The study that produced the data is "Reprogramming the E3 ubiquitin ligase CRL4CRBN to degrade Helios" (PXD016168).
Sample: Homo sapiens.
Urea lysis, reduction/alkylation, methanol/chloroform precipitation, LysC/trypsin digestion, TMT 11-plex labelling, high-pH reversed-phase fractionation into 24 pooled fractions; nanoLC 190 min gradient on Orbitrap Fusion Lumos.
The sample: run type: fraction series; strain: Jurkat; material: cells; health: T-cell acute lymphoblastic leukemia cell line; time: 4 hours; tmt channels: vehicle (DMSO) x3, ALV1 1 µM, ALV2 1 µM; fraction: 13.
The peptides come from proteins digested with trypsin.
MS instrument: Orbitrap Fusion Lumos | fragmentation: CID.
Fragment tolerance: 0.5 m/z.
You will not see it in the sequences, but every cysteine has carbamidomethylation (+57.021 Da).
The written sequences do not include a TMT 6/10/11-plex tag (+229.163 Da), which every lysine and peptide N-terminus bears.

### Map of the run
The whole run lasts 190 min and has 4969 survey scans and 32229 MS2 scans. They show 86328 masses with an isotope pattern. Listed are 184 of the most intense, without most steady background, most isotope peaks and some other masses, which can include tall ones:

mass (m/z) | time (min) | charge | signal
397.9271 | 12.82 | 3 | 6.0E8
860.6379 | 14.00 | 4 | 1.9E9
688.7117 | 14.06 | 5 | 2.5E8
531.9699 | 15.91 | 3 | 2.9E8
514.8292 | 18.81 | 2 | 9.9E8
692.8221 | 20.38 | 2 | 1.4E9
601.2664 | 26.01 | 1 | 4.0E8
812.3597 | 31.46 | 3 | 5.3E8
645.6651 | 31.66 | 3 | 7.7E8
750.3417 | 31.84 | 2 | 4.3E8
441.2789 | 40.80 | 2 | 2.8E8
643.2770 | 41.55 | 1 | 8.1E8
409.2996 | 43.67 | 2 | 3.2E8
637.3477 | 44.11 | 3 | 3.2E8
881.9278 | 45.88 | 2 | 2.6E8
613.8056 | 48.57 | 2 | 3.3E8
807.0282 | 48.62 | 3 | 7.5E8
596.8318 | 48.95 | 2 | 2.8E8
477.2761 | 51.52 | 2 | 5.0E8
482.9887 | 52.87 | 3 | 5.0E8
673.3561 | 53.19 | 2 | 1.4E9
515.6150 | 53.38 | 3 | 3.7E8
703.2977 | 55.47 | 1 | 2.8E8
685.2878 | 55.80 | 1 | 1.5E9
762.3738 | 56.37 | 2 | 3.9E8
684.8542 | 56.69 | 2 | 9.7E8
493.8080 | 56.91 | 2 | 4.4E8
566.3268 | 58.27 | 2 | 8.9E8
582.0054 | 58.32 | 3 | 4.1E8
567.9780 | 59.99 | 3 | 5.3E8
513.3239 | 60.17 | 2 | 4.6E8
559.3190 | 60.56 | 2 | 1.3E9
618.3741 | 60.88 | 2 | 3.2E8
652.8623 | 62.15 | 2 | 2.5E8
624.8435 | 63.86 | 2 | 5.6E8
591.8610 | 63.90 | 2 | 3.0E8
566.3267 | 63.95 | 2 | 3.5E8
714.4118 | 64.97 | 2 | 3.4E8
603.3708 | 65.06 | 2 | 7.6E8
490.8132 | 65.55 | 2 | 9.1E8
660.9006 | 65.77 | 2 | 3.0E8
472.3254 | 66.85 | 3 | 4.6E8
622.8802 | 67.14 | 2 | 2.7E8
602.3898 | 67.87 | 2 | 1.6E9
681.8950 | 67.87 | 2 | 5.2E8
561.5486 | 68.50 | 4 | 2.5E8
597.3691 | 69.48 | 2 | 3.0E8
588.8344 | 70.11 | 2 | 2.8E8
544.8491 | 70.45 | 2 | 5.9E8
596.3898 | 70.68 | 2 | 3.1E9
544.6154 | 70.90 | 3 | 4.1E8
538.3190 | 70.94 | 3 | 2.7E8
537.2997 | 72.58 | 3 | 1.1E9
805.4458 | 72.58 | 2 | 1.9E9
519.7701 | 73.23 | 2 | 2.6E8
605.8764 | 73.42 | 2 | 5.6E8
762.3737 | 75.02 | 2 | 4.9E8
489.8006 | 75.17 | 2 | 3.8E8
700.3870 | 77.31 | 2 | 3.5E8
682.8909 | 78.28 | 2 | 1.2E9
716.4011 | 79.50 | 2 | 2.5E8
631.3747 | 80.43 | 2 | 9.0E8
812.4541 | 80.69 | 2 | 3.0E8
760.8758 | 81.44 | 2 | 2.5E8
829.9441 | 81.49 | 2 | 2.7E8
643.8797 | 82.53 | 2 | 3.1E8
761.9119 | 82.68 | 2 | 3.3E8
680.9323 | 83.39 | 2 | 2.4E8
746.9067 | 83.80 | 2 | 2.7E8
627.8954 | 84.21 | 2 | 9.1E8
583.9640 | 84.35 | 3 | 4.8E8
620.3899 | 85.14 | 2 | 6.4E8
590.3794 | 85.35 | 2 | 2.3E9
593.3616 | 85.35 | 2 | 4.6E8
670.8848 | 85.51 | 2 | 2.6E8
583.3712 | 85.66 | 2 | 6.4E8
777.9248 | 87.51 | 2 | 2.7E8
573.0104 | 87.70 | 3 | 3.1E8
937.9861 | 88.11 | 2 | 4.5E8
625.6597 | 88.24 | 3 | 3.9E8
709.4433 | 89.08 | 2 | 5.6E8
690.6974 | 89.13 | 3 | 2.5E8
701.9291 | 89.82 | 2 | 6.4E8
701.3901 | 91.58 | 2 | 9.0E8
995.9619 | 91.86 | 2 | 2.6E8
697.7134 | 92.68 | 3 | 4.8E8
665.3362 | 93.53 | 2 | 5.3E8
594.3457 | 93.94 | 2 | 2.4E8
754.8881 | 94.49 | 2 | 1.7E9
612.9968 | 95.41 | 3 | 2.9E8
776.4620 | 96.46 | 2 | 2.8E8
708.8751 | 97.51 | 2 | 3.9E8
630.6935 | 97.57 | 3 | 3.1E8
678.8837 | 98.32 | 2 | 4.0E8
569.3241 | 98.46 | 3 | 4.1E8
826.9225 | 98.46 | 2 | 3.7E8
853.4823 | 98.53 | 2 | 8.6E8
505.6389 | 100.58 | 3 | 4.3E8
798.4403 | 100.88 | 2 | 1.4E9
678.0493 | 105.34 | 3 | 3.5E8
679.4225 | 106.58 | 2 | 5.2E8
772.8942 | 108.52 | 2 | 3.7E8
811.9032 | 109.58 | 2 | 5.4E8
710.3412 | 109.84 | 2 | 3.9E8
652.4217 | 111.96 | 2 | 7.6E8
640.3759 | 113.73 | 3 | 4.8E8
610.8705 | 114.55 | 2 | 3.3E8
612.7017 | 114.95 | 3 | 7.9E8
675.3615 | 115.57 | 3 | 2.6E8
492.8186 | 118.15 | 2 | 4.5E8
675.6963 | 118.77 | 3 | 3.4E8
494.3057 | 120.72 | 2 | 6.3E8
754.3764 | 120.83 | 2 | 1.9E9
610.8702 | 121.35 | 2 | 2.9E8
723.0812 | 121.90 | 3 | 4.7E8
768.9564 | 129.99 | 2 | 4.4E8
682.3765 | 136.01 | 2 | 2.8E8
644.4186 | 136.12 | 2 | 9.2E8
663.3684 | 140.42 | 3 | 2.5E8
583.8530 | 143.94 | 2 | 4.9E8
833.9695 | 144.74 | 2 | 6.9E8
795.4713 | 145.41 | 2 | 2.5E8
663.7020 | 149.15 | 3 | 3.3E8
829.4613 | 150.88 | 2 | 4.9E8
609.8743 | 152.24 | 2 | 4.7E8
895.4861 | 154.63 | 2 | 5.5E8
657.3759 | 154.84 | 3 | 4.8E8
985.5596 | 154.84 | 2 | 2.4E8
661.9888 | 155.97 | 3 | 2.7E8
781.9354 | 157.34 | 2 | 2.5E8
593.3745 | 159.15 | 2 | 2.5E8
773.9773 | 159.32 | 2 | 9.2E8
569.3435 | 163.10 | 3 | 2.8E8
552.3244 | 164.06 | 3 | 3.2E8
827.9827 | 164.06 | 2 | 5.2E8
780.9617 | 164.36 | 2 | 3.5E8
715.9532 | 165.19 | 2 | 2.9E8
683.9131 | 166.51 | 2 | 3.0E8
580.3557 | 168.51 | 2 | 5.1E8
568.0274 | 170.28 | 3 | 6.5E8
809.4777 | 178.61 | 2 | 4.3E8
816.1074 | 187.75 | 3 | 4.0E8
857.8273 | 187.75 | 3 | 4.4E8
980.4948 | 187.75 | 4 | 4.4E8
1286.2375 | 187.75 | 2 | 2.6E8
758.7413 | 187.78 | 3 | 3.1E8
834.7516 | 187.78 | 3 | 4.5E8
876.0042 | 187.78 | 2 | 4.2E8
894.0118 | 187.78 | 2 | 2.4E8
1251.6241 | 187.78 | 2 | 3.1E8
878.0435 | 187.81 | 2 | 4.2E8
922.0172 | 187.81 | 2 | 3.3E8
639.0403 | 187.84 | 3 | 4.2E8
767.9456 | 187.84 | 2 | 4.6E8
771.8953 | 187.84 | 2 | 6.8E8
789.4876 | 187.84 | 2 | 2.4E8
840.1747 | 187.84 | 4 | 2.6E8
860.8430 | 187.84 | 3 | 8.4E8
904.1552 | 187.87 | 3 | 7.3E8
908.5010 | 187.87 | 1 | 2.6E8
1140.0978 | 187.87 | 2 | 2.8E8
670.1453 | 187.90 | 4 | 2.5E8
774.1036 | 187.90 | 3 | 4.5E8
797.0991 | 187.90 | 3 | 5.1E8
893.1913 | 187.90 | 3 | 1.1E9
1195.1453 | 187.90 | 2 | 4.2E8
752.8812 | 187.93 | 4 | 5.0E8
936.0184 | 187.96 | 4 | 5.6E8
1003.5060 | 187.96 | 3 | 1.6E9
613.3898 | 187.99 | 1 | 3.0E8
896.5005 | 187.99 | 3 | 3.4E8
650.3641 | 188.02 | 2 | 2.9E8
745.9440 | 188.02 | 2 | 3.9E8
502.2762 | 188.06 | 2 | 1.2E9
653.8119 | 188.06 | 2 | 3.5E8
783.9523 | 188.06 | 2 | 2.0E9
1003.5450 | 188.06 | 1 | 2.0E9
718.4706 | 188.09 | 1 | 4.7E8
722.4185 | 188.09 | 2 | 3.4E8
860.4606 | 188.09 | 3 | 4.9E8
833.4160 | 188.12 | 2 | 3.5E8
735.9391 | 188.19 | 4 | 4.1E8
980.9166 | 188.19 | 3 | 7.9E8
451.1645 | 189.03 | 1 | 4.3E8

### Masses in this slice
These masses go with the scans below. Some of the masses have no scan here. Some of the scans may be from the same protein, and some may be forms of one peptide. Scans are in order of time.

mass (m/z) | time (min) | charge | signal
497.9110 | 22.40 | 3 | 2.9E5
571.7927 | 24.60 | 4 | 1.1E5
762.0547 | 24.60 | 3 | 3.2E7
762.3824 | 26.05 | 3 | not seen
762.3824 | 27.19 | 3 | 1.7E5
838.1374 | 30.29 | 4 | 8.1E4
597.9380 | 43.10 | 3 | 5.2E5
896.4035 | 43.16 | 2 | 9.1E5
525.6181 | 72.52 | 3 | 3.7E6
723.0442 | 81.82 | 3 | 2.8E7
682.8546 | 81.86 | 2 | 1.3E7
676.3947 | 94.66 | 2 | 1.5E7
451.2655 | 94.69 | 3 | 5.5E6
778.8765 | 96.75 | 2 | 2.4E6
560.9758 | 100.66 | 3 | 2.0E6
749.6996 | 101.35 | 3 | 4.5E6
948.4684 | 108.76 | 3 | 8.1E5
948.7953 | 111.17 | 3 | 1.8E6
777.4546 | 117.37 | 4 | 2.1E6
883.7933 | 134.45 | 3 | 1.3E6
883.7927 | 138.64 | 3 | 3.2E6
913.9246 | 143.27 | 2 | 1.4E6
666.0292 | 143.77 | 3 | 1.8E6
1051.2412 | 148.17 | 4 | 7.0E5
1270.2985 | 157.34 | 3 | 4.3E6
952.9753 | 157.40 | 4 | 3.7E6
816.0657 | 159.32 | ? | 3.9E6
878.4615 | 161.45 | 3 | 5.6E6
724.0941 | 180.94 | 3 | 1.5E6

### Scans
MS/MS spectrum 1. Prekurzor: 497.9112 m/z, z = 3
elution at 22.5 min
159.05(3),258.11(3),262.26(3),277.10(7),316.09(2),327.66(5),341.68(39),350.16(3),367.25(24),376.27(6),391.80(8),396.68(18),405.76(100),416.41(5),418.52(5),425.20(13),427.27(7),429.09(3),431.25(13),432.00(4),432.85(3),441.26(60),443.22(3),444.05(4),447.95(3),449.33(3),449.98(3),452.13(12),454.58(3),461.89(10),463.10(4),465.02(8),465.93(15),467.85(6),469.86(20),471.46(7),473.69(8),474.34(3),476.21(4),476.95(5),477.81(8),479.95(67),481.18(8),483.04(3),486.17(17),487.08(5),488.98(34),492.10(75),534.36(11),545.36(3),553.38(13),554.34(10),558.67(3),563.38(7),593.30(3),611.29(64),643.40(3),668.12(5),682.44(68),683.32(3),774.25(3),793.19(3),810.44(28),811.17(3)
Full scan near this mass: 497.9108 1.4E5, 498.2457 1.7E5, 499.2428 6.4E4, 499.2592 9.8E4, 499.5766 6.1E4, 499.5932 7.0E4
What each peak is:
262.26: y2
341.68: y6^2+
367.25: b1
405.76: y7^2+ or b4^2+
425.20: y3
441.26: b5^2+
469.86: b6^2+
492.10: prec-H2O^3+
534.36: b7^2+
553.38: b2
554.34: y4
563.38: y9^2+
611.29: y5
682.44: b3 or y6
810.44: y7 or b4
Peptide: HWEQAGEYSR
P(correct): 0.99
Lower-ranked matches: none found

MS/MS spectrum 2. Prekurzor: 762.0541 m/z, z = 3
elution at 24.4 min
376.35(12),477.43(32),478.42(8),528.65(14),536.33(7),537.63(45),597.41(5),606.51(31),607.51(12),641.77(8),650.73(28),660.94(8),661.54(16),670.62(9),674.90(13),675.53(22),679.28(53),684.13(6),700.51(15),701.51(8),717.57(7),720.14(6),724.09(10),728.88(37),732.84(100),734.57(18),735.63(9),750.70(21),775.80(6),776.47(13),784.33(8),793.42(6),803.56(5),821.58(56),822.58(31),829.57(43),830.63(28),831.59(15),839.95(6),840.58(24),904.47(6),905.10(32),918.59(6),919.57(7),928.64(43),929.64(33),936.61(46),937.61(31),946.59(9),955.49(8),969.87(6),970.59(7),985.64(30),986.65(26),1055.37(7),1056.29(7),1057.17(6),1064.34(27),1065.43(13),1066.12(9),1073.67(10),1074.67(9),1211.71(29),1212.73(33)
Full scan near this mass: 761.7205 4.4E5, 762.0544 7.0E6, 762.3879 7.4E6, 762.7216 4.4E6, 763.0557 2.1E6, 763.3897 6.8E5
What each peak is:
376.35: y1
477.43: y2
478.42: y2 13C
537.63: y7^2+
597.41: b9-H2O^2+
606.51: y3
607.51: y3 13C
650.73: y9^2+
674.90: b10^2+
679.28: y10^2+
700.51: b4
701.51: b4 13C
717.57: y4-NH3
732.84: b11^2+
734.57: y4
735.63: y4 13C
803.56: y5-H2O
821.58: y5
822.58: y5 13C
829.57: b5
830.63: b5 13C
839.95: b13^2+
904.47: b14^2+
918.59: y6-H2O
919.57: y6-NH3
928.64: b6
929.64: b6 13C
936.61: y6
937.61: y6 13C
985.64: b7
1073.67: y7
1211.71: b9
Peptide: VQNEEVGPEHDSQETK
P(correct): 0.99
Lower-ranked matches: none found

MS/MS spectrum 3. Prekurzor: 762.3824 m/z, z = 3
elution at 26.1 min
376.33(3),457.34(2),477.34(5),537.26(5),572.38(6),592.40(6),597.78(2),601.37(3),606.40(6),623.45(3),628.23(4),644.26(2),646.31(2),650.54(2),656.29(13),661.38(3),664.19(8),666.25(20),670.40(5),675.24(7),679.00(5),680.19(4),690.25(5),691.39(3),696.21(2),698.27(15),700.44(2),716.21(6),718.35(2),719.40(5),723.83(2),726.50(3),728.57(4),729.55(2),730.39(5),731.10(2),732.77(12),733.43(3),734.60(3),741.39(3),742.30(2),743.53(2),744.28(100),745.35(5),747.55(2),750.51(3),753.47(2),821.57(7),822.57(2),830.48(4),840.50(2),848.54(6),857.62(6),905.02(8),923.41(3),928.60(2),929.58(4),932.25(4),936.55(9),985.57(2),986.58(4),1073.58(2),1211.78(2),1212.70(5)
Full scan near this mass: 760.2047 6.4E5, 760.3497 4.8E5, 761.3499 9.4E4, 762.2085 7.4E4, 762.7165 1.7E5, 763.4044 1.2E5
Against scan 2, the neutral mass is about 0.98 Da heavier. The peaks in common include that scan's y2, y3, y4, y5, y6, y7, y9^2+ and y10^2+.
What each peak is:
376.33: y1
457.34: b2
477.34: y2
572.38: b3
606.40: y3
650.54: y9^2+
666.25: b10-H2O^2+
679.00: y10^2+
728.57: y11^2+
732.77: b11^2+
734.60: y4
821.57: y5
822.57: y5 13C
830.48: b5
840.50: b13^2+
857.62: y13^2+
905.02: b14^2+
929.58: b6
936.55: y6
986.58: b7
1073.58: y7
1212.70: b9
Peptide: VQN(deam)EEVGPEHDSQETK
P(correct): 0.90
Lower-ranked matches: none found

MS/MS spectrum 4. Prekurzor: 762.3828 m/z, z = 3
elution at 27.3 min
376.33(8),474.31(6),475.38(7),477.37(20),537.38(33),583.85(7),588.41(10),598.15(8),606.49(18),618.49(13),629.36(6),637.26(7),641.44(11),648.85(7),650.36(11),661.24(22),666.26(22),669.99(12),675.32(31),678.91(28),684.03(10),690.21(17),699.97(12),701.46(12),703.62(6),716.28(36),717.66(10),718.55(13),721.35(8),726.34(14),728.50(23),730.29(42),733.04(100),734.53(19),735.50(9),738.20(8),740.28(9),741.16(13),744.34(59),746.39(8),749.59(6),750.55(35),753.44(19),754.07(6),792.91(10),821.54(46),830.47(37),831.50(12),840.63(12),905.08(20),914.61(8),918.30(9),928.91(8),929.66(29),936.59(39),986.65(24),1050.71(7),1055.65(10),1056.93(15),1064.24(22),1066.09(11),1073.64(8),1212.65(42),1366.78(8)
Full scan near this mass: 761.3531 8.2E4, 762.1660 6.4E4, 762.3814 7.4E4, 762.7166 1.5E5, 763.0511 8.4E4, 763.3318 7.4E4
The same precursor as scan 3. Recurring here: that scan's y3, y4, y5, y6, y7, y9^2+, y10^2+ and y11^2+.
What each peak is:
376.33: y1
477.37: y2
537.38: y7^2+
588.41: y3-H2O
606.49: y3
641.44: y9-H2O^2+
650.36: y9^2+
669.99: y10-H2O^2+
675.32: b10^2+
678.91: y10^2+
701.46: b4
728.50: y11^2+
733.04: b11^2+
734.53: y4
735.50: y4 13C
792.91: y12^2+
821.54: y5
830.47: b5
831.50: b5 13C
840.63: b13^2+
905.08: b14^2+
929.66: b6
936.59: y6
986.65: b7
1055.65: y7-H2O
1073.64: y7
1212.65: b9
Peptide: VQN(deam)EEVGPEHDSQETK
P(correct): 0.65
Lower-ranked matches: VQ(deam)NEEVGPEHDSQETK 0.30
These differ only in where the modification sits.

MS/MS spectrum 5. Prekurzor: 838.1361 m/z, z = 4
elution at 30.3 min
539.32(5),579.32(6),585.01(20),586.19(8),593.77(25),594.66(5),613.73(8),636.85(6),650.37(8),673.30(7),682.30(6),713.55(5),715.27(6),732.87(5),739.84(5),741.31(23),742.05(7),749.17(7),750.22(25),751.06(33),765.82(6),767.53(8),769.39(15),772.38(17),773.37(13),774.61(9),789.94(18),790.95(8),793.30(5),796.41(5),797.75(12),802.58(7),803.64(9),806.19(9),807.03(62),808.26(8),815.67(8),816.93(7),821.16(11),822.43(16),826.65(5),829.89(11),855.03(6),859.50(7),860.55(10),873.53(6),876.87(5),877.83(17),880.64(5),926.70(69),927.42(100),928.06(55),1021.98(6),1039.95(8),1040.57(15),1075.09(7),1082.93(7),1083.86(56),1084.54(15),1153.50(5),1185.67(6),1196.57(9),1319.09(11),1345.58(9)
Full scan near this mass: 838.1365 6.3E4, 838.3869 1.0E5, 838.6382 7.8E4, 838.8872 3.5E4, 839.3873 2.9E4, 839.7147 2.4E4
What each peak is:
636.85: y12^2+
715.27: y6
750.22: y14^2+
772.38: y7
859.50: y8
876.87: b14^2+
926.70: b15^2+
928.06: y17^2+
1039.95: b17^2+
1082.93: b18^2+
1185.67: y11
Peptide: SSEEVDGQHPAQEEVPESPQTSGPEAENR
P(correct): 0.90
Lower-ranked matches: none found

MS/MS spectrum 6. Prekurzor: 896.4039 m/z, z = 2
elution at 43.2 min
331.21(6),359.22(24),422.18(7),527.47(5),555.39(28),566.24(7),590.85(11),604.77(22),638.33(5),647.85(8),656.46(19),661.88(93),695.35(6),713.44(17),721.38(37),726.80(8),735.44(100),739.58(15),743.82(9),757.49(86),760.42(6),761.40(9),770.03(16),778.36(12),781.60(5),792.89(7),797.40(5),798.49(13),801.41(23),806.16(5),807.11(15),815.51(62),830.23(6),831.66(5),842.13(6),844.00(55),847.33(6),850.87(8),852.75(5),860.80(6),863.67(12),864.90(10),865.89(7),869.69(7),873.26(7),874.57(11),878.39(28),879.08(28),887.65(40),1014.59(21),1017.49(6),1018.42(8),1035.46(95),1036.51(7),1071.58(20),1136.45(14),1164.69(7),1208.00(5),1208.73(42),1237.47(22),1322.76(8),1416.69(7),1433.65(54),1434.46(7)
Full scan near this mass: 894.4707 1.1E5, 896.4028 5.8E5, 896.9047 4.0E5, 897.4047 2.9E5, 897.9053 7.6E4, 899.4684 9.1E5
What each peak is:
331.21: a1
359.22: b1
527.47: a3
555.39: b3
566.24: y5-H2O
638.33: b4-H2O
656.46: b4
661.88: b10^2+
721.38: y6
735.44: b11^2+
739.58: b5-H2O
757.49: b5
760.42: y7-H2O
761.40: y7-NH3
778.36: y7
815.51: b12^2+
844.00: b13^2+
887.65: prec-H2O^2+
1014.59: b7
1017.49: y9-H2O
1018.42: y9-NH3
1035.46: y9
1036.51: y9 13C
1071.58: b8
1136.45: y10
1208.73: b9
1237.47: y11
1322.76: b10
1416.69: y13-NH3
1433.65: y13
1434.46: y13 13C
Peptide: EPVTTPCGHNFCGS
P(correct): 0.99
Lower-ranked matches: none found

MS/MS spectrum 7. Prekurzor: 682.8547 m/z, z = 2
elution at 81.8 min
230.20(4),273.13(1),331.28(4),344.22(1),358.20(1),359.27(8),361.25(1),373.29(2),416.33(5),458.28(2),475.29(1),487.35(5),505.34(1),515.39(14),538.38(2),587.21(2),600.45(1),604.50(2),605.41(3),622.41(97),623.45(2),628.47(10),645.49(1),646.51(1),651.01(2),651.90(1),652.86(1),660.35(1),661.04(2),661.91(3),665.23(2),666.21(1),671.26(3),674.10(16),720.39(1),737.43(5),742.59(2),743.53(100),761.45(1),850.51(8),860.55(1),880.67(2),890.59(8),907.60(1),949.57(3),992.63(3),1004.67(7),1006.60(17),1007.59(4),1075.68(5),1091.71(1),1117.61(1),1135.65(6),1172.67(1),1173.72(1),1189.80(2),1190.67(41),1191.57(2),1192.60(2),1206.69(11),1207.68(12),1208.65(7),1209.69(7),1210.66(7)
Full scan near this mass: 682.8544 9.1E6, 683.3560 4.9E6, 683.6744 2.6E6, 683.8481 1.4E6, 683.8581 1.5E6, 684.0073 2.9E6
What each peak is:
331.28: a1
359.27: b1
361.25: y3
416.33: b2
487.35: a3
515.39: b3
604.50: y5-H2O
605.41: y5-NH3
622.41: y5
623.45: y5 13C
628.47: b4
674.10: prec-H2O^2+
737.43: y6
743.53: b5
850.51: y7
890.59: b6
949.57: y8
1004.67: b7
1006.60: y9
1007.59: y9 13C
1075.68: b8
1190.67: b9
1191.57: b9 13C
Peptide: EGVLDFNADR
P(correct): 0.99
Lower-ranked matches: none found

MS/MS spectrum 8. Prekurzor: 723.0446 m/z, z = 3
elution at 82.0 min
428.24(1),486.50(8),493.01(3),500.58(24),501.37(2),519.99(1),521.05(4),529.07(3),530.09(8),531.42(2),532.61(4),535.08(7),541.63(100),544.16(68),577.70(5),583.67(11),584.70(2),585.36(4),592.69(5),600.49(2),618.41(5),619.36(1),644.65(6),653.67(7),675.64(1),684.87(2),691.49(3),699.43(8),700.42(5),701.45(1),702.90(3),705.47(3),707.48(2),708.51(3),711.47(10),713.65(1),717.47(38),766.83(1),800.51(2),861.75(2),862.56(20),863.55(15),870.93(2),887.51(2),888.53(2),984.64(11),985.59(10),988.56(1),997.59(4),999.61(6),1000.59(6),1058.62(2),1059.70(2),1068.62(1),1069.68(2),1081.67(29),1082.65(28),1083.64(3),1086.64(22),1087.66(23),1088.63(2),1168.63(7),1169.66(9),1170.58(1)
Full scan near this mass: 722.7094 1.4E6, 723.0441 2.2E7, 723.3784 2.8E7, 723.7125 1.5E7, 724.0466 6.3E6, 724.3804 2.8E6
What each peak is:
493.01: y10^2+
500.58: b7^2+
541.63: y11^2+
544.16: b8^2+
583.67: b9-H2O^2+
618.41: b4
619.36: b4 13C
699.43: y7
717.47: prec-H2O^3+
800.51: y8
862.56: b6
887.51: y9
984.64: y10
999.61: b7
1081.67: y11
1086.64: b8
1168.63: y12
Peptide: AMVSPFHSPPSTPSSPGVR
P(correct): 0.99
Lower-ranked matches: none found

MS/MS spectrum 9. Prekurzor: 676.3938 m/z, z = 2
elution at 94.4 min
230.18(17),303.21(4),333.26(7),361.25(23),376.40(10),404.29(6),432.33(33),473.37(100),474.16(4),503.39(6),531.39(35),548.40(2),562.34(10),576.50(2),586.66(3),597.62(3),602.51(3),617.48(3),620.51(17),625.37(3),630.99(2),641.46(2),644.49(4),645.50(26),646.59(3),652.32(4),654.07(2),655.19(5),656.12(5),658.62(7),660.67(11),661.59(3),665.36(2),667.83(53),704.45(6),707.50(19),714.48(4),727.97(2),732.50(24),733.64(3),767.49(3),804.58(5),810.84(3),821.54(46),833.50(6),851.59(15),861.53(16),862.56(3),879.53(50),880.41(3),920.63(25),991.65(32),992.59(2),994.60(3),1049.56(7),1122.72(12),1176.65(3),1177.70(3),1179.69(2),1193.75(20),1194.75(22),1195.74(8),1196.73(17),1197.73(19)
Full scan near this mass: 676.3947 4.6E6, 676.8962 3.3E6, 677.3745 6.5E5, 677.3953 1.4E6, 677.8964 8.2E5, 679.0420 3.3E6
What each peak is:
333.26: a1
361.25: b1
376.40: y1
404.29: a2
432.33: b2
473.37: y2
503.39: a3
531.39: b3
602.51: y3-H2O
617.48: a4
620.51: y3
645.50: b4
646.59: b4 13C
667.83: prec-H2O^2+
704.45: a5
707.50: y4
714.48: b5-H2O
732.50: b5
733.64: b5 13C
804.58: y5-NH3
821.54: y5
851.59: a6
861.53: b6-H2O
879.53: b6
880.41: b6 13C
920.63: y6
991.65: y7
992.59: y7 13C
Peptide: MAVNSFPK
P(correct): 0.99
Lower-ranked matches: none found

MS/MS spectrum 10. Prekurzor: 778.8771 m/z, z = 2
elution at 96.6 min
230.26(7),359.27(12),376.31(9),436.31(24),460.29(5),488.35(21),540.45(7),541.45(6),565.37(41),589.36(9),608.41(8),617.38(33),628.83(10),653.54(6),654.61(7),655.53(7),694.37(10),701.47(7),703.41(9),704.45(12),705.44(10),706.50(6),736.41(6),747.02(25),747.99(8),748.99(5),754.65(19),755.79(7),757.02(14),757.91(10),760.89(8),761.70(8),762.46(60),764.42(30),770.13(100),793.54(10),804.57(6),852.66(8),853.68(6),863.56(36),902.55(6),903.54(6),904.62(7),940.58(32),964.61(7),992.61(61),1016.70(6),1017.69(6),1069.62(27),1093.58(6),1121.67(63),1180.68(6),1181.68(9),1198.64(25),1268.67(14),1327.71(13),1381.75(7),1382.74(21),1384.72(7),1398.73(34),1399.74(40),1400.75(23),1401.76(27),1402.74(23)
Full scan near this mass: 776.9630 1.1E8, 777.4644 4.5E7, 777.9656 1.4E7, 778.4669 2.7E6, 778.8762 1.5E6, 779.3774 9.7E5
What each peak is:
359.27: b1
436.31: y3
460.29: a2
488.35: b2
565.37: y4
589.36: a3
617.38: b3
694.37: y5
736.41: a4
764.42: b4
770.13: prec-H2O^2+
793.54: y6
863.56: b5
940.58: y7
964.61: a6
992.61: b6
1069.62: y8
1093.58: a7
1121.67: b7
1180.68: y9-H2O
1181.68: y9-NH3
1198.64: y9
1268.67: b8
1382.74: b9
Peptide: EEEFVEEFNR
P(correct): 0.99
Lower-ranked matches: none found

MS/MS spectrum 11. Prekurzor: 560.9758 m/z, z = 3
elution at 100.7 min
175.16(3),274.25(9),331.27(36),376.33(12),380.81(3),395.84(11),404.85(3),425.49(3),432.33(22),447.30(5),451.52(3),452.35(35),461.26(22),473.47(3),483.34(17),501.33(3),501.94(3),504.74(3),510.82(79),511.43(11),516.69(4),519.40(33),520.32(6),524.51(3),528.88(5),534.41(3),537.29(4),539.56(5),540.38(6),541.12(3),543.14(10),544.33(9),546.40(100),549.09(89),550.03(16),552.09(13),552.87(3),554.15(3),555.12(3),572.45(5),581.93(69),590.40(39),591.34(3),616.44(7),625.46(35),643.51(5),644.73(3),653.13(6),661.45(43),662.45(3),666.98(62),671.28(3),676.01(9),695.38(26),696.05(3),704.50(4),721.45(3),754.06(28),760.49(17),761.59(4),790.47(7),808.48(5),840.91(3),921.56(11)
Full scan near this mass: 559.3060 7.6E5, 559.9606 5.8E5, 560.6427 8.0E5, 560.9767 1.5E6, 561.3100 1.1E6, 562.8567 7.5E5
What each peak is:
175.16: y1
274.25: y2
331.27: y3
380.81: y8^2+
432.33: y4
452.35: b7-H2O^2+
461.26: b7^2+
501.33: y5-H2O
510.82: b8^2+
519.40: y5
520.32: y5 13C
546.40: b9^2+
581.93: b10^2+
590.40: y6
591.34: y6 13C
616.44: b11-H2O^2+
625.46: b11^2+
661.45: y7
666.98: b12-H2O^2+
676.01: b12^2+
695.38: b13-H2O^2+
721.45: b5
754.06: b14^2+
760.49: y8
761.59: y8 13C
790.47: b6-H2O
808.48: b6
921.56: b7
Peptide: GAYEASLVAASTGVR
P(correct): 0.99
Lower-ranked matches: none found

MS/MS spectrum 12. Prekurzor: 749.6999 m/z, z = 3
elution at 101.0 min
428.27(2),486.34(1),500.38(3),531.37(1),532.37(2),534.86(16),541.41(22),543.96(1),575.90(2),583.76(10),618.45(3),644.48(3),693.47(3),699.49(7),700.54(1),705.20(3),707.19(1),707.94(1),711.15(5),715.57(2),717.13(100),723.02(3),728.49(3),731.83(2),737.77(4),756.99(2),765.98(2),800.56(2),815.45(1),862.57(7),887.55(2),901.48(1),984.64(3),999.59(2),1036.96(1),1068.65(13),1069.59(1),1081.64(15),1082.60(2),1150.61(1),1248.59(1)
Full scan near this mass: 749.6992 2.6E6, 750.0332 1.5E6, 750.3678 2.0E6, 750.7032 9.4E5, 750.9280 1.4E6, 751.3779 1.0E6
Relative to scan 8, this peptide measures about 79.97 Da heavier. Shared peaks include scan 8's b4, b6, b7^2+, y7, y9, y10, y11 and y11^2+.
What each peak is:
500.38: b7^2+
534.86: b8-H3PO4^2+
541.41: y11^2+
583.76: b8^2+ or b9-H3PO4^2+
618.45: b4
644.48: y13-H3PO4^2+
693.47: y13^2+
699.49: y7
700.54: y7 13C
717.13: prec-H3PO4^3+
862.57: b6
887.55: y9
984.64: y10
1068.65: b8-H3PO4
1069.59: b8-H3PO4 13C
1081.64: y11
1082.60: y11 13C
Peptide: AMVSPFHS(ph)PPSTPSSPGVR
P(correct): 0.99
Lower-ranked matches: none found

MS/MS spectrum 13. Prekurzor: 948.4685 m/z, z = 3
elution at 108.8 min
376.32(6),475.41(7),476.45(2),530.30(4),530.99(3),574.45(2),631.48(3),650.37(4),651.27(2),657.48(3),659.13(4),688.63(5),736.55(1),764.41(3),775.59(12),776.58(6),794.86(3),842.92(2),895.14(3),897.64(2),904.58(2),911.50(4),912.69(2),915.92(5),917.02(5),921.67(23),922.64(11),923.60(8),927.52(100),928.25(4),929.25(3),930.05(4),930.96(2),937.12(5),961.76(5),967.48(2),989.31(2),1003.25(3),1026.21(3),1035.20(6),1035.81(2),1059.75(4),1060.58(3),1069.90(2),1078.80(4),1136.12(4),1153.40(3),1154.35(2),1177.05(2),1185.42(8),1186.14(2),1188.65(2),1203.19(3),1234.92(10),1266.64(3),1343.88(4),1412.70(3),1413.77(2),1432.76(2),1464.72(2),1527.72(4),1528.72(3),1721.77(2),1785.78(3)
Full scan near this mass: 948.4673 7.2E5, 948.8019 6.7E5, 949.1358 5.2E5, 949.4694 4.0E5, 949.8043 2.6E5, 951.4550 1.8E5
What each peak is:
376.32: y1
475.41: y2
476.45: y2 13C
574.45: y3
657.48: b10^2+
659.13: y9^2+
688.63: y4
775.59: y5
776.58: y5 13C
895.14: y14^2+
911.50: b5
912.69: b5 13C
922.64: y6
923.60: y6 13C
961.76: b15^2+
1026.21: b16-H2O^2+
1035.20: b16^2+
1059.75: y7
1060.58: y7 13C
1078.80: b17^2+
1185.42: b19^2+
1234.92: b20^2+
1412.70: b11
1527.72: b12
1528.72: b12 13C
Peptide: FCNIM(ox)GSSNGVDQEHFSNVVK
P(correct): 0.99
Lower-ranked matches: none found

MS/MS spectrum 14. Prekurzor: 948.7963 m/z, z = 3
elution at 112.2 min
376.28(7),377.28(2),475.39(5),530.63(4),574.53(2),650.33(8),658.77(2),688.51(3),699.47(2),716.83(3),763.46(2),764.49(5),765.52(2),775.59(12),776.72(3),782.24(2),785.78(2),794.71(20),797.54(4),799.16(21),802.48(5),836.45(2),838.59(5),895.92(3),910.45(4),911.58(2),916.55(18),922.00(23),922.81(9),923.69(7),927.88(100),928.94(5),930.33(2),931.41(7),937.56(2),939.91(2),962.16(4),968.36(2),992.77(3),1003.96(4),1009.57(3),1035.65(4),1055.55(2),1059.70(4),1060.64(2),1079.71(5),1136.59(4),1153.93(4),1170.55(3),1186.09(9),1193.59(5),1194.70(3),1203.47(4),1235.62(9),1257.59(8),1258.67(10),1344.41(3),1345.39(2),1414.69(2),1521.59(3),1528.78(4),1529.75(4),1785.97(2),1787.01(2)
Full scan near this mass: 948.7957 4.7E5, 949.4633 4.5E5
Compared with scan 13, this peptide measures about 0.98 Da heavier. Shared peaks include that scan's b15^2+, b16^2+, y1, y2, y3, y4, y5 and y7.
What each peak is:
376.28: y1
475.39: y2
574.53: y3
688.51: y4
764.49: b4
765.52: b4 13C
775.59: y5
776.72: y5 13C
794.71: y12^2+
962.16: b15^2+
1035.65: b16^2+
1055.55: b7
1059.70: y7
1060.64: y7 13C
1257.59: b9
1528.78: b12
1529.75: b12 13C
1785.97: b14
1787.01: b14 13C
Peptide: FCNIM(ox)GSSN(deam)GVDQEHFSNVVK
P(correct): 0.98
Lower-ranked matches: none found

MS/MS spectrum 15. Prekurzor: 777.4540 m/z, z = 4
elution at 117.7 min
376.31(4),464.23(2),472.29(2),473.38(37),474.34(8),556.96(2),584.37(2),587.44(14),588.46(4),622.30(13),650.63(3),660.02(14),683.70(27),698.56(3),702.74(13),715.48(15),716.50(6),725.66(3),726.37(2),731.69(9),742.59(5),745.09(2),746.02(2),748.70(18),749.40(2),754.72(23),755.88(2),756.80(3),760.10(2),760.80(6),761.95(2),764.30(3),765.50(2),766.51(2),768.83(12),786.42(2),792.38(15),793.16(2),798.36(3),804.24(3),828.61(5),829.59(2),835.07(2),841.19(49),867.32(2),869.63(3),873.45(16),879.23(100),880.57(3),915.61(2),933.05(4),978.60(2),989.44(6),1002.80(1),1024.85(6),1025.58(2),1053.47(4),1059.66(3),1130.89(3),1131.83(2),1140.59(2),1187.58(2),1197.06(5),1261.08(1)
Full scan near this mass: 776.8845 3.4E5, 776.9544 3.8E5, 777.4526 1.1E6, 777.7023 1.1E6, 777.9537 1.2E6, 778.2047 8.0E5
What each peak is:
376.31: y1
473.38: y2
474.34: y2 13C
587.44: y3 or b1
622.30: b14^3+ or y10^2+
660.02: b15^3+
683.70: b16^3+
702.74: b17^3+
715.48: y4
716.50: y4 13C
731.69: b18^3+
828.61: y5
829.59: y5 13C
841.19: b21^3+ or y23^3+
879.23: b22^3+ or y16^2+
1024.85: b16^2+
1059.66: y8
Peptide: KPQDLAHTGISSGLIAGSSIQNPK
P(correct): 0.99
Lower-ranked matches: none found

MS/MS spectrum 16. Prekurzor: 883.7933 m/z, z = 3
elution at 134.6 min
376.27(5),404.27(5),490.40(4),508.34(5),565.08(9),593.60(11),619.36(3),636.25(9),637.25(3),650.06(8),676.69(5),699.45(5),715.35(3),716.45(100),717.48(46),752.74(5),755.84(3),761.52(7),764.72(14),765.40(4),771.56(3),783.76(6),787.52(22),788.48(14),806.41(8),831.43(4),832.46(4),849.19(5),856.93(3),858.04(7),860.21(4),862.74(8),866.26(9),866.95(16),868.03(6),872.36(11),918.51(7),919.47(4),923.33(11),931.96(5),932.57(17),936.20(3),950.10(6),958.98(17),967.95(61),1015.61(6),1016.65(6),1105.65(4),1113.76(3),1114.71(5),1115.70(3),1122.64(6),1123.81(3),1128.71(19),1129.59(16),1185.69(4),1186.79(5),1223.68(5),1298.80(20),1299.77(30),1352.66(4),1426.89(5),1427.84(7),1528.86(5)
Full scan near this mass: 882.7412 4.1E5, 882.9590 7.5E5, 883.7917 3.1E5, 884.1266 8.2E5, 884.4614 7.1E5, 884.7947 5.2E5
What each peak is:
404.27: b2
490.40: y2
565.08: b9^2+
593.60: b10^2+
619.36: y3
650.06: b11^2+
699.45: y4-NH3
716.45: y4
717.48: y4 13C
761.52: y12^2+
764.72: b13^2+
787.52: y5 or b6
918.51: y6
919.47: y6 13C
967.95: b17^2+
1015.61: b8
1105.65: y8-NH3
1114.71: y19-H2O^2+
1122.64: y8
1128.71: b9
1129.59: b9 13C
1185.69: b10
1223.68: y9
1298.80: b11
1426.89: b12
Peptide: SSPGTQDLLGIQTGM(ox)MAPENK
P(correct): 0.95
Lower-ranked matches: SSPGTQDLLGIQTGMM(ox)APENK 0.05
These differ only in where the modification sits.

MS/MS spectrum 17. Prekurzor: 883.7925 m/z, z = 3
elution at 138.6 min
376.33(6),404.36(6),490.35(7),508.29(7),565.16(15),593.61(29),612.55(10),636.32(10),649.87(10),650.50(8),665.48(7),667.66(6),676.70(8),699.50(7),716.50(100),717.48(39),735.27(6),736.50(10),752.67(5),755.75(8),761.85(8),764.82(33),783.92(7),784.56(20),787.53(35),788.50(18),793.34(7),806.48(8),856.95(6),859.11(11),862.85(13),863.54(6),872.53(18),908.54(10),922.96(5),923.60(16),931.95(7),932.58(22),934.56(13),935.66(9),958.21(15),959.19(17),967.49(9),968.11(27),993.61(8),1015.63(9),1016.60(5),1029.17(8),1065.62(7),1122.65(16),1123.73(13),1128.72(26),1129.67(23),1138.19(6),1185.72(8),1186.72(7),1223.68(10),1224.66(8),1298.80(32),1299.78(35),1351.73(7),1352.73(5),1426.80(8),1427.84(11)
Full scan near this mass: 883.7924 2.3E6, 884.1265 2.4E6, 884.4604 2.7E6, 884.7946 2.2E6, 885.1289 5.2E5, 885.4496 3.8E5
Same precursor as scan 16, but 4 min later. A modification may sit on another residue here, which would move the fragments between the two sites. The peaks in common include that scan's b12, b13^2+, b17^2+, y2, y4, y8, y9 and y12^2+.
What each peak is:
404.36: b2
490.35: y2
593.61: b10^2+
612.55: y9^2+
649.87: b11^2+
676.70: y10^2+
699.50: y4-NH3
716.50: y4
717.48: y4 13C
761.85: y12^2+
764.82: b13^2+
783.92: b14-H2O^2+
787.53: y5 or b6
934.56: y6
935.66: y6 13C
967.49: b17^2+
1015.63: b8
1016.60: b8 13C
1065.62: y7
1122.65: y8
1128.72: b9
1129.67: b9 13C
1185.72: b10
1186.72: b10 13C
1223.68: y9
1224.66: y9 13C
1298.80: b11
1351.73: y10
1352.73: y10 13C
1426.80: b12
Peptide: SSPGTQDLLGIQTGMM(ox)APENK
P(correct): 0.90
Lower-ranked matches: SSPGTQDLLGIQTGM(ox)MAPENK 0.05
These differ only in where the modification sits.

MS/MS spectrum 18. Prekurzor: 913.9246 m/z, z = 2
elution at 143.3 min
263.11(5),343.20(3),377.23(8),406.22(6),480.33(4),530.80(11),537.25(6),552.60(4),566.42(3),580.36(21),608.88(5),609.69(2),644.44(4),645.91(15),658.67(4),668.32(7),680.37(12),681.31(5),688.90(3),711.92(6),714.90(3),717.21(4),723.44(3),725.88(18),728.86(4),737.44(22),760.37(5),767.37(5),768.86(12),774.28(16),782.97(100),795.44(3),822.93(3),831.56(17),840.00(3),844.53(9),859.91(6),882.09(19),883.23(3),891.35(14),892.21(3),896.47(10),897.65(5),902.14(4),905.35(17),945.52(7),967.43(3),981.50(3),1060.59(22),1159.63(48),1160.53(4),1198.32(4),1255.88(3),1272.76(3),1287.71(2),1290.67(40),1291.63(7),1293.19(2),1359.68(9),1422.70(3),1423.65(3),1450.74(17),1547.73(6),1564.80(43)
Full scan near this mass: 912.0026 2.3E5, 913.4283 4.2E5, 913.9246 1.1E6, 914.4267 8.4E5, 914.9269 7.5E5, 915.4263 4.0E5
What each peak is:
263.11: y2
343.20: b1
377.23: y3
480.33: b2
530.80: b7^2+
537.25: y4
566.42: a3
580.36: b8^2+
645.91: b9^2+
668.32: y5
725.88: b10^2+
767.37: y6
782.97: b11^2+
831.56: b12^2+
844.53: b5
945.52: b6
1060.59: b7
1159.63: b8
1160.53: b8 13C
1272.76: b9-H2O
1290.67: b9
1291.63: b9 13C
1422.70: a10
1450.74: b10
1547.73: b11-NH3
1564.80: b11
Peptide: LHNSYTDVMCNPF
P(correct): 0.99
Lower-ranked matches: none found

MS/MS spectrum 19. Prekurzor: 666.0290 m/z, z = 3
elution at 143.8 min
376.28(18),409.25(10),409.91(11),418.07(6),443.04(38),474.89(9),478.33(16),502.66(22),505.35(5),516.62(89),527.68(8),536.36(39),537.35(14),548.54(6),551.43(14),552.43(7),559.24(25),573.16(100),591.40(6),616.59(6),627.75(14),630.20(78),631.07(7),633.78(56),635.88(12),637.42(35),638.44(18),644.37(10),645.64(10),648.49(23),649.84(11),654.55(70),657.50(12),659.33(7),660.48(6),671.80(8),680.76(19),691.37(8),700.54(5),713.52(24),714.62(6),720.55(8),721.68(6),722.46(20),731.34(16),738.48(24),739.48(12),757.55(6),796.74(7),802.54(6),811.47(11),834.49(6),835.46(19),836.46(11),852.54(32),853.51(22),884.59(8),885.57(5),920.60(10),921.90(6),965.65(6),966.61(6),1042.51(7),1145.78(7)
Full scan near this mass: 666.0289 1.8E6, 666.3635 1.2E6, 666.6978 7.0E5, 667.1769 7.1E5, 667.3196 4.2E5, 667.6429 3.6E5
What each peak is:
376.28: y1
443.04: b6^2+
516.62: b7^2+
536.36: y2
537.35: y2 13C
551.43: b3
552.43: b3 13C
573.16: b8^2+
630.20: b9^2+
637.42: y3
638.44: y3 13C
649.84: y9^2+
680.76: b10^2+
731.34: b11^2+
738.48: y4
739.48: y4 13C
834.49: y5-H2O
835.46: y5-NH3
836.46: y5-NH3 13C
852.54: y5
853.51: y5 13C
884.59: b6
885.57: b6 13C
965.65: y6
Peptide: ALHFGEFLNTTCK
P(correct): 0.99
Lower-ranked matches: none found

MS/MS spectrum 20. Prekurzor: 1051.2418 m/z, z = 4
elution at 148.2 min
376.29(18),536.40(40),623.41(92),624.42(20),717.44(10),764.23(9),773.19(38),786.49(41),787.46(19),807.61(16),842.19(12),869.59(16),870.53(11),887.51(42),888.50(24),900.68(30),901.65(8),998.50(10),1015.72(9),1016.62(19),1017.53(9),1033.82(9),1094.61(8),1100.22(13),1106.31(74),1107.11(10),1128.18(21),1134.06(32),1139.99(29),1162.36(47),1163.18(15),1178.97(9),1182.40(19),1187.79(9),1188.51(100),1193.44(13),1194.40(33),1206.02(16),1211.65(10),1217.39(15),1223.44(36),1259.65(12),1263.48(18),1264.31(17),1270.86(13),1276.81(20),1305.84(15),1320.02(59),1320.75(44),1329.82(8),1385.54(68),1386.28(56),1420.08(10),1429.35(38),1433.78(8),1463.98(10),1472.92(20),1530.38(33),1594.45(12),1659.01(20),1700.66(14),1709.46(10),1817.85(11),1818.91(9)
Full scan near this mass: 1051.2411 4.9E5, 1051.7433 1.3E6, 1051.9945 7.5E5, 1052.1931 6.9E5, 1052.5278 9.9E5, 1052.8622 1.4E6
What each peak is:
376.29: y1
536.40: y2
623.41: y3
624.42: y3 13C
717.44: y10^2+
773.19: b12^2+
786.49: y4
787.46: y4 13C
869.59: b6
870.53: b6 13C
887.51: y5
888.50: y5 13C
998.50: y6-H2O
1016.62: y6
1017.53: y6 13C
1162.36: b20^2+
1193.44: y19^2+
1206.02: b21^2+
1259.65: y8
1263.48: b22^2+
1320.02: b23^2+
1329.82: y22^2+
1385.54: b24^2+
1433.78: y10
1817.85: b15
1818.91: b15 13C
Peptide: QPSVDLTDDDQTSSVPHSAISDIMSSDQETYSCK
P(correct): 0.90
Lower-ranked matches: none found

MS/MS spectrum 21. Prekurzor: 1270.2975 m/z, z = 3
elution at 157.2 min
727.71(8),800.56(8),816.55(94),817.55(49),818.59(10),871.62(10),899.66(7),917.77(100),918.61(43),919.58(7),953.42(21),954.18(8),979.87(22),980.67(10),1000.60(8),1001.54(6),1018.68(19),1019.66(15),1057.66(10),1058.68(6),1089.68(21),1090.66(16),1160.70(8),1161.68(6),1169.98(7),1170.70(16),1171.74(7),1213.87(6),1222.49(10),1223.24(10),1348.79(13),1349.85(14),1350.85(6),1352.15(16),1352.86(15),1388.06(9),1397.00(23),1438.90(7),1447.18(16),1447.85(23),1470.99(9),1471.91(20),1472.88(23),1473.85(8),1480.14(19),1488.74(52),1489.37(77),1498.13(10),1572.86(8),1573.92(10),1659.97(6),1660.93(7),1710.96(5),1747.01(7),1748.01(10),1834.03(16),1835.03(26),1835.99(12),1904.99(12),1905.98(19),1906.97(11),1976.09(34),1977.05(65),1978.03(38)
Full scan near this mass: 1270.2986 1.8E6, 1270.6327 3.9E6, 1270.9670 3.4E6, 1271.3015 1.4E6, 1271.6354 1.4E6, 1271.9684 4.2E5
What each peak is:
800.56: b5
816.55: y8
817.55: y8 13C
871.62: b6
899.66: y9-H2O
917.77: y19^2+
979.87: b18-H2O^2+
1000.60: y10-H2O
1018.68: y10
1019.66: y10 13C
1057.66: b8
1058.68: b8 13C
1089.68: y11
1090.66: y11 13C
1160.70: y12
1161.68: y12 13C
1169.98: y25^2+
1170.70: b9
1171.74: b9 13C
1222.49: b23-H2O^2+
1348.79: y14
1447.18: b28^2+
1447.85: y15
1471.91: b12
1572.86: b13
1659.97: b14
1747.01: b15
1834.03: y19
1904.99: b17 or y20
1976.09: b18
Peptide: EINDVAGEIDSVTSSGTAPSTTVSTAATTPGSAIDTR
P(correct): 0.90
Lower-ranked matches: none found

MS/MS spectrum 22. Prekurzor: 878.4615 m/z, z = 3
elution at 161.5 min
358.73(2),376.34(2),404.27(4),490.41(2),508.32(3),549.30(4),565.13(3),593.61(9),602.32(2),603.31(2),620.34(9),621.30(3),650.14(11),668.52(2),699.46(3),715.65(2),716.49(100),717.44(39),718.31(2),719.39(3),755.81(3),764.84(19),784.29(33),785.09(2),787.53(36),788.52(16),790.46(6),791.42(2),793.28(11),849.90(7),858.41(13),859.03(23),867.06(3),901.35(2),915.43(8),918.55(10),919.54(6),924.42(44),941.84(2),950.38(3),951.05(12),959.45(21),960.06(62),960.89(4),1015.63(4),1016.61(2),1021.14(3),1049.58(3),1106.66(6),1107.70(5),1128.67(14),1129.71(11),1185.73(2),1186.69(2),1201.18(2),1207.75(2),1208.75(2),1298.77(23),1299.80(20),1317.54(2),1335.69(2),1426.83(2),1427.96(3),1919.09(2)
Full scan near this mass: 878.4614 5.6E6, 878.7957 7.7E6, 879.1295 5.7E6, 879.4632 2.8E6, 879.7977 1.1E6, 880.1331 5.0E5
Relative to scan 17, this peptide measures about 15.99 Da lighter. The peaks in common include that scan's b10, b10^2+, b11, b11^2+, b12, b13^2+, y2 and y4. Moved by the same mass, divided by the ion's charge: that scan's b17^2+ to 959.45, y6 to 918.55, y7 to 1049.58, y8 to 1106.66, y9 to 1207.75.
What each peak is:
358.73: y4^2+
404.27: b2
490.41: y2
593.61: b10^2+
602.32: y3-NH3
650.14: b11^2+
668.52: y10^2+
699.46: y4-NH3
716.49: y4
717.44: y4 13C
764.84: b13^2+
784.29: b14-H2O^2+
787.53: y5
788.52: y5 13C
793.28: b14^2+
858.41: b15^2+
918.55: y6
919.54: y6 13C
924.42: y15^2+ or b16^2+
959.45: b17^2+
1015.63: b8
1016.61: b8 13C
1049.58: y7
1106.66: y8
1107.70: y8 13C
1128.67: b9
1185.73: b10
1186.69: b10 13C
1207.75: y9
1298.77: b11
1299.80: b11 13C
1335.69: y10
1426.83: b12
Peptide: SSPGTQDLLGIQTGMMAPENK
P(correct): 0.99
Lower-ranked matches: none found

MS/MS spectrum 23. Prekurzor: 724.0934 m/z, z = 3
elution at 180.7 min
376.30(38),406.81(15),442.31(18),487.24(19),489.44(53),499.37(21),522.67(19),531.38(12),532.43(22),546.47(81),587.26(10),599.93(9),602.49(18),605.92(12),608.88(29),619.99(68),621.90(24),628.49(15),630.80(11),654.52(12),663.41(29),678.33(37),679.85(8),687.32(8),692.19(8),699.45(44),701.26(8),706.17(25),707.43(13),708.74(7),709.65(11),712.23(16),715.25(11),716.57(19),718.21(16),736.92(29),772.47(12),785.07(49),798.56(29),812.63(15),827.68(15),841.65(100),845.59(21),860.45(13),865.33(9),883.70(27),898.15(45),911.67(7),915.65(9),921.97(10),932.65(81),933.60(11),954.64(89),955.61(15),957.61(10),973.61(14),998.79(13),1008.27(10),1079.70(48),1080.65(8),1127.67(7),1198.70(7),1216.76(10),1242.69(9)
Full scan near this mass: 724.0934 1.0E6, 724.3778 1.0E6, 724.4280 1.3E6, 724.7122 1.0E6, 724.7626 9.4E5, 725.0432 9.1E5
What each peak is:
376.30: y1
489.44: y2
531.38: b3
546.47: b9^2+
602.49: y3
608.88: y8^2+
619.99: b10^2+
628.49: b4
654.52: b11-H2O^2+
663.41: b11^2+
679.85: y10^2+
699.45: b5
716.57: y4
718.21: prec-H2O^3+
785.07: b13^2+
812.63: b6
841.65: b14^2+
845.59: y5
883.70: b7
898.15: b15^2+
915.65: y6-NH3
932.65: y6
933.60: y6 13C
954.64: b8
955.61: b8 13C
1079.70: y7
1080.65: y7 13C
1198.70: y8-H2O
1216.76: y8
Peptide: SLTPALAAHFSENLIK
P(correct): 0.99
Lower-ranked matches: none found

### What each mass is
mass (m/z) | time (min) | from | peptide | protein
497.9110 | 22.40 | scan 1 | HWEQAGEYSR | IFT172
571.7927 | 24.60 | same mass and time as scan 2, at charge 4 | VQNEEVGPEHDSQETK | RCSD1
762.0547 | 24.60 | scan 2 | VQNEEVGPEHDSQETK | RCSD1
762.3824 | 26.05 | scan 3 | VQN(deam)EEVGPEHDSQETK | RCSD1
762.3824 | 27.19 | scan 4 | VQN(deam)EEVGPEHDSQETK (site uncertain) | RCSD1
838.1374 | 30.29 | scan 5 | SSEEVDGQHPAQEEVPESPQTSGPEAENR | RCSD1
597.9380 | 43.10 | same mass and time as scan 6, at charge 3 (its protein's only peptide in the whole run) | EPVTTPCGHNFCGS | TRIM25 (rests on one peptide)
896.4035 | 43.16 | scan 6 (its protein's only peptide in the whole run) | EPVTTPCGHNFCGS | TRIM25 (rests on one peptide)
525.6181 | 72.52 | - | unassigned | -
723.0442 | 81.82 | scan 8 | AMVSPFHSPPSTPSSPGVR | RCSD1
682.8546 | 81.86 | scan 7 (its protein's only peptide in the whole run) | EGVLDFNADR | CEP78 (rests on one peptide)
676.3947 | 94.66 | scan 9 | MAVNSFPK | WAC
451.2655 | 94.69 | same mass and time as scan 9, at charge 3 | MAVNSFPK | WAC
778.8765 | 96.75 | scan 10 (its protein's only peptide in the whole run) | EEEFVEEFNR | XIAP (rests on one peptide)
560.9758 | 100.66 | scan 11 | GAYEASLVAASTGVR | IFT172
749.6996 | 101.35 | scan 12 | AMVSPFHS(ph)PPSTPSSPGVR | RCSD1
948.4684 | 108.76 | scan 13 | FCNIM(ox)GSSNGVDQEHFSNVVK | TMOD3
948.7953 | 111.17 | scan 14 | FCNIM(ox)GSSN(deam)GVDQEHFSNVVK | TMOD3
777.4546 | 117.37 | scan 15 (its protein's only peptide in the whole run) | KPQDLAHTGISSGLIAGSSIQNPK | UBN2 (rests on one peptide)
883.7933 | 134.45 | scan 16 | SSPGTQDLLGIQTGM(ox)MAPENK (site uncertain) | CEP170
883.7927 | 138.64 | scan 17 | SSPGTQDLLGIQTGMM(ox)APENK (site uncertain) | CEP170
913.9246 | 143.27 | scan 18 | LHNSYTDVMCNPF | TRAPPC2L
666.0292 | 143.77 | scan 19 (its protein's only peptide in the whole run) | ALHFGEFLNTTCK | MROH1 (rests on one peptide)
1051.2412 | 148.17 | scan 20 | QPSVDLTDDDQTSSVPHSAISDIMSSDQETYSCK | CEP170
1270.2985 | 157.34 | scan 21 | EINDVAGEIDSVTSSGTAPSTTVSTAATTPGSAIDTR | CEP170
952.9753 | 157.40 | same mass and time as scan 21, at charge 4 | EINDVAGEIDSVTSSGTAPSTTVSTAATTPGSAIDTR | CEP170
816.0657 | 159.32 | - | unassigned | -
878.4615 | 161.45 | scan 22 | SSPGTQDLLGIQTGMMAPENK | CEP170
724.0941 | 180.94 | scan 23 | SLTPALAAHFSENLIK | WAC

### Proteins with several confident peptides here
- Scans 1 and 11: 2 peptides of Intraflagellar transport protein 172 homolog (IFT172, Q9UG01). These scans cover residues 1285-1294 and 1668-1682 of its 1749 residues.
- Scans 2, 3, 4, 5, 8 and 12: 3 peptides of CapZ-interacting protein (RCSD1, Q6JBY9). These scans cover residues 113-131, 267-295 and 322-337 of its 416 residues.
- Scans 9 and 23: 2 peptides of WW domain-containing adapter protein with coiled-coil (WAC, Q9BTA9). These scans cover residues 176-183 and 554-569 of its 647 residues.
- Scans 16, 17, 20, 21 and 22: 3 peptides of Centrosomal protein of 170 kDa (CEP170, Q5SW79). These scans cover residues 312-332, 1017-1050 and 1315-1351 of its 1584 residues.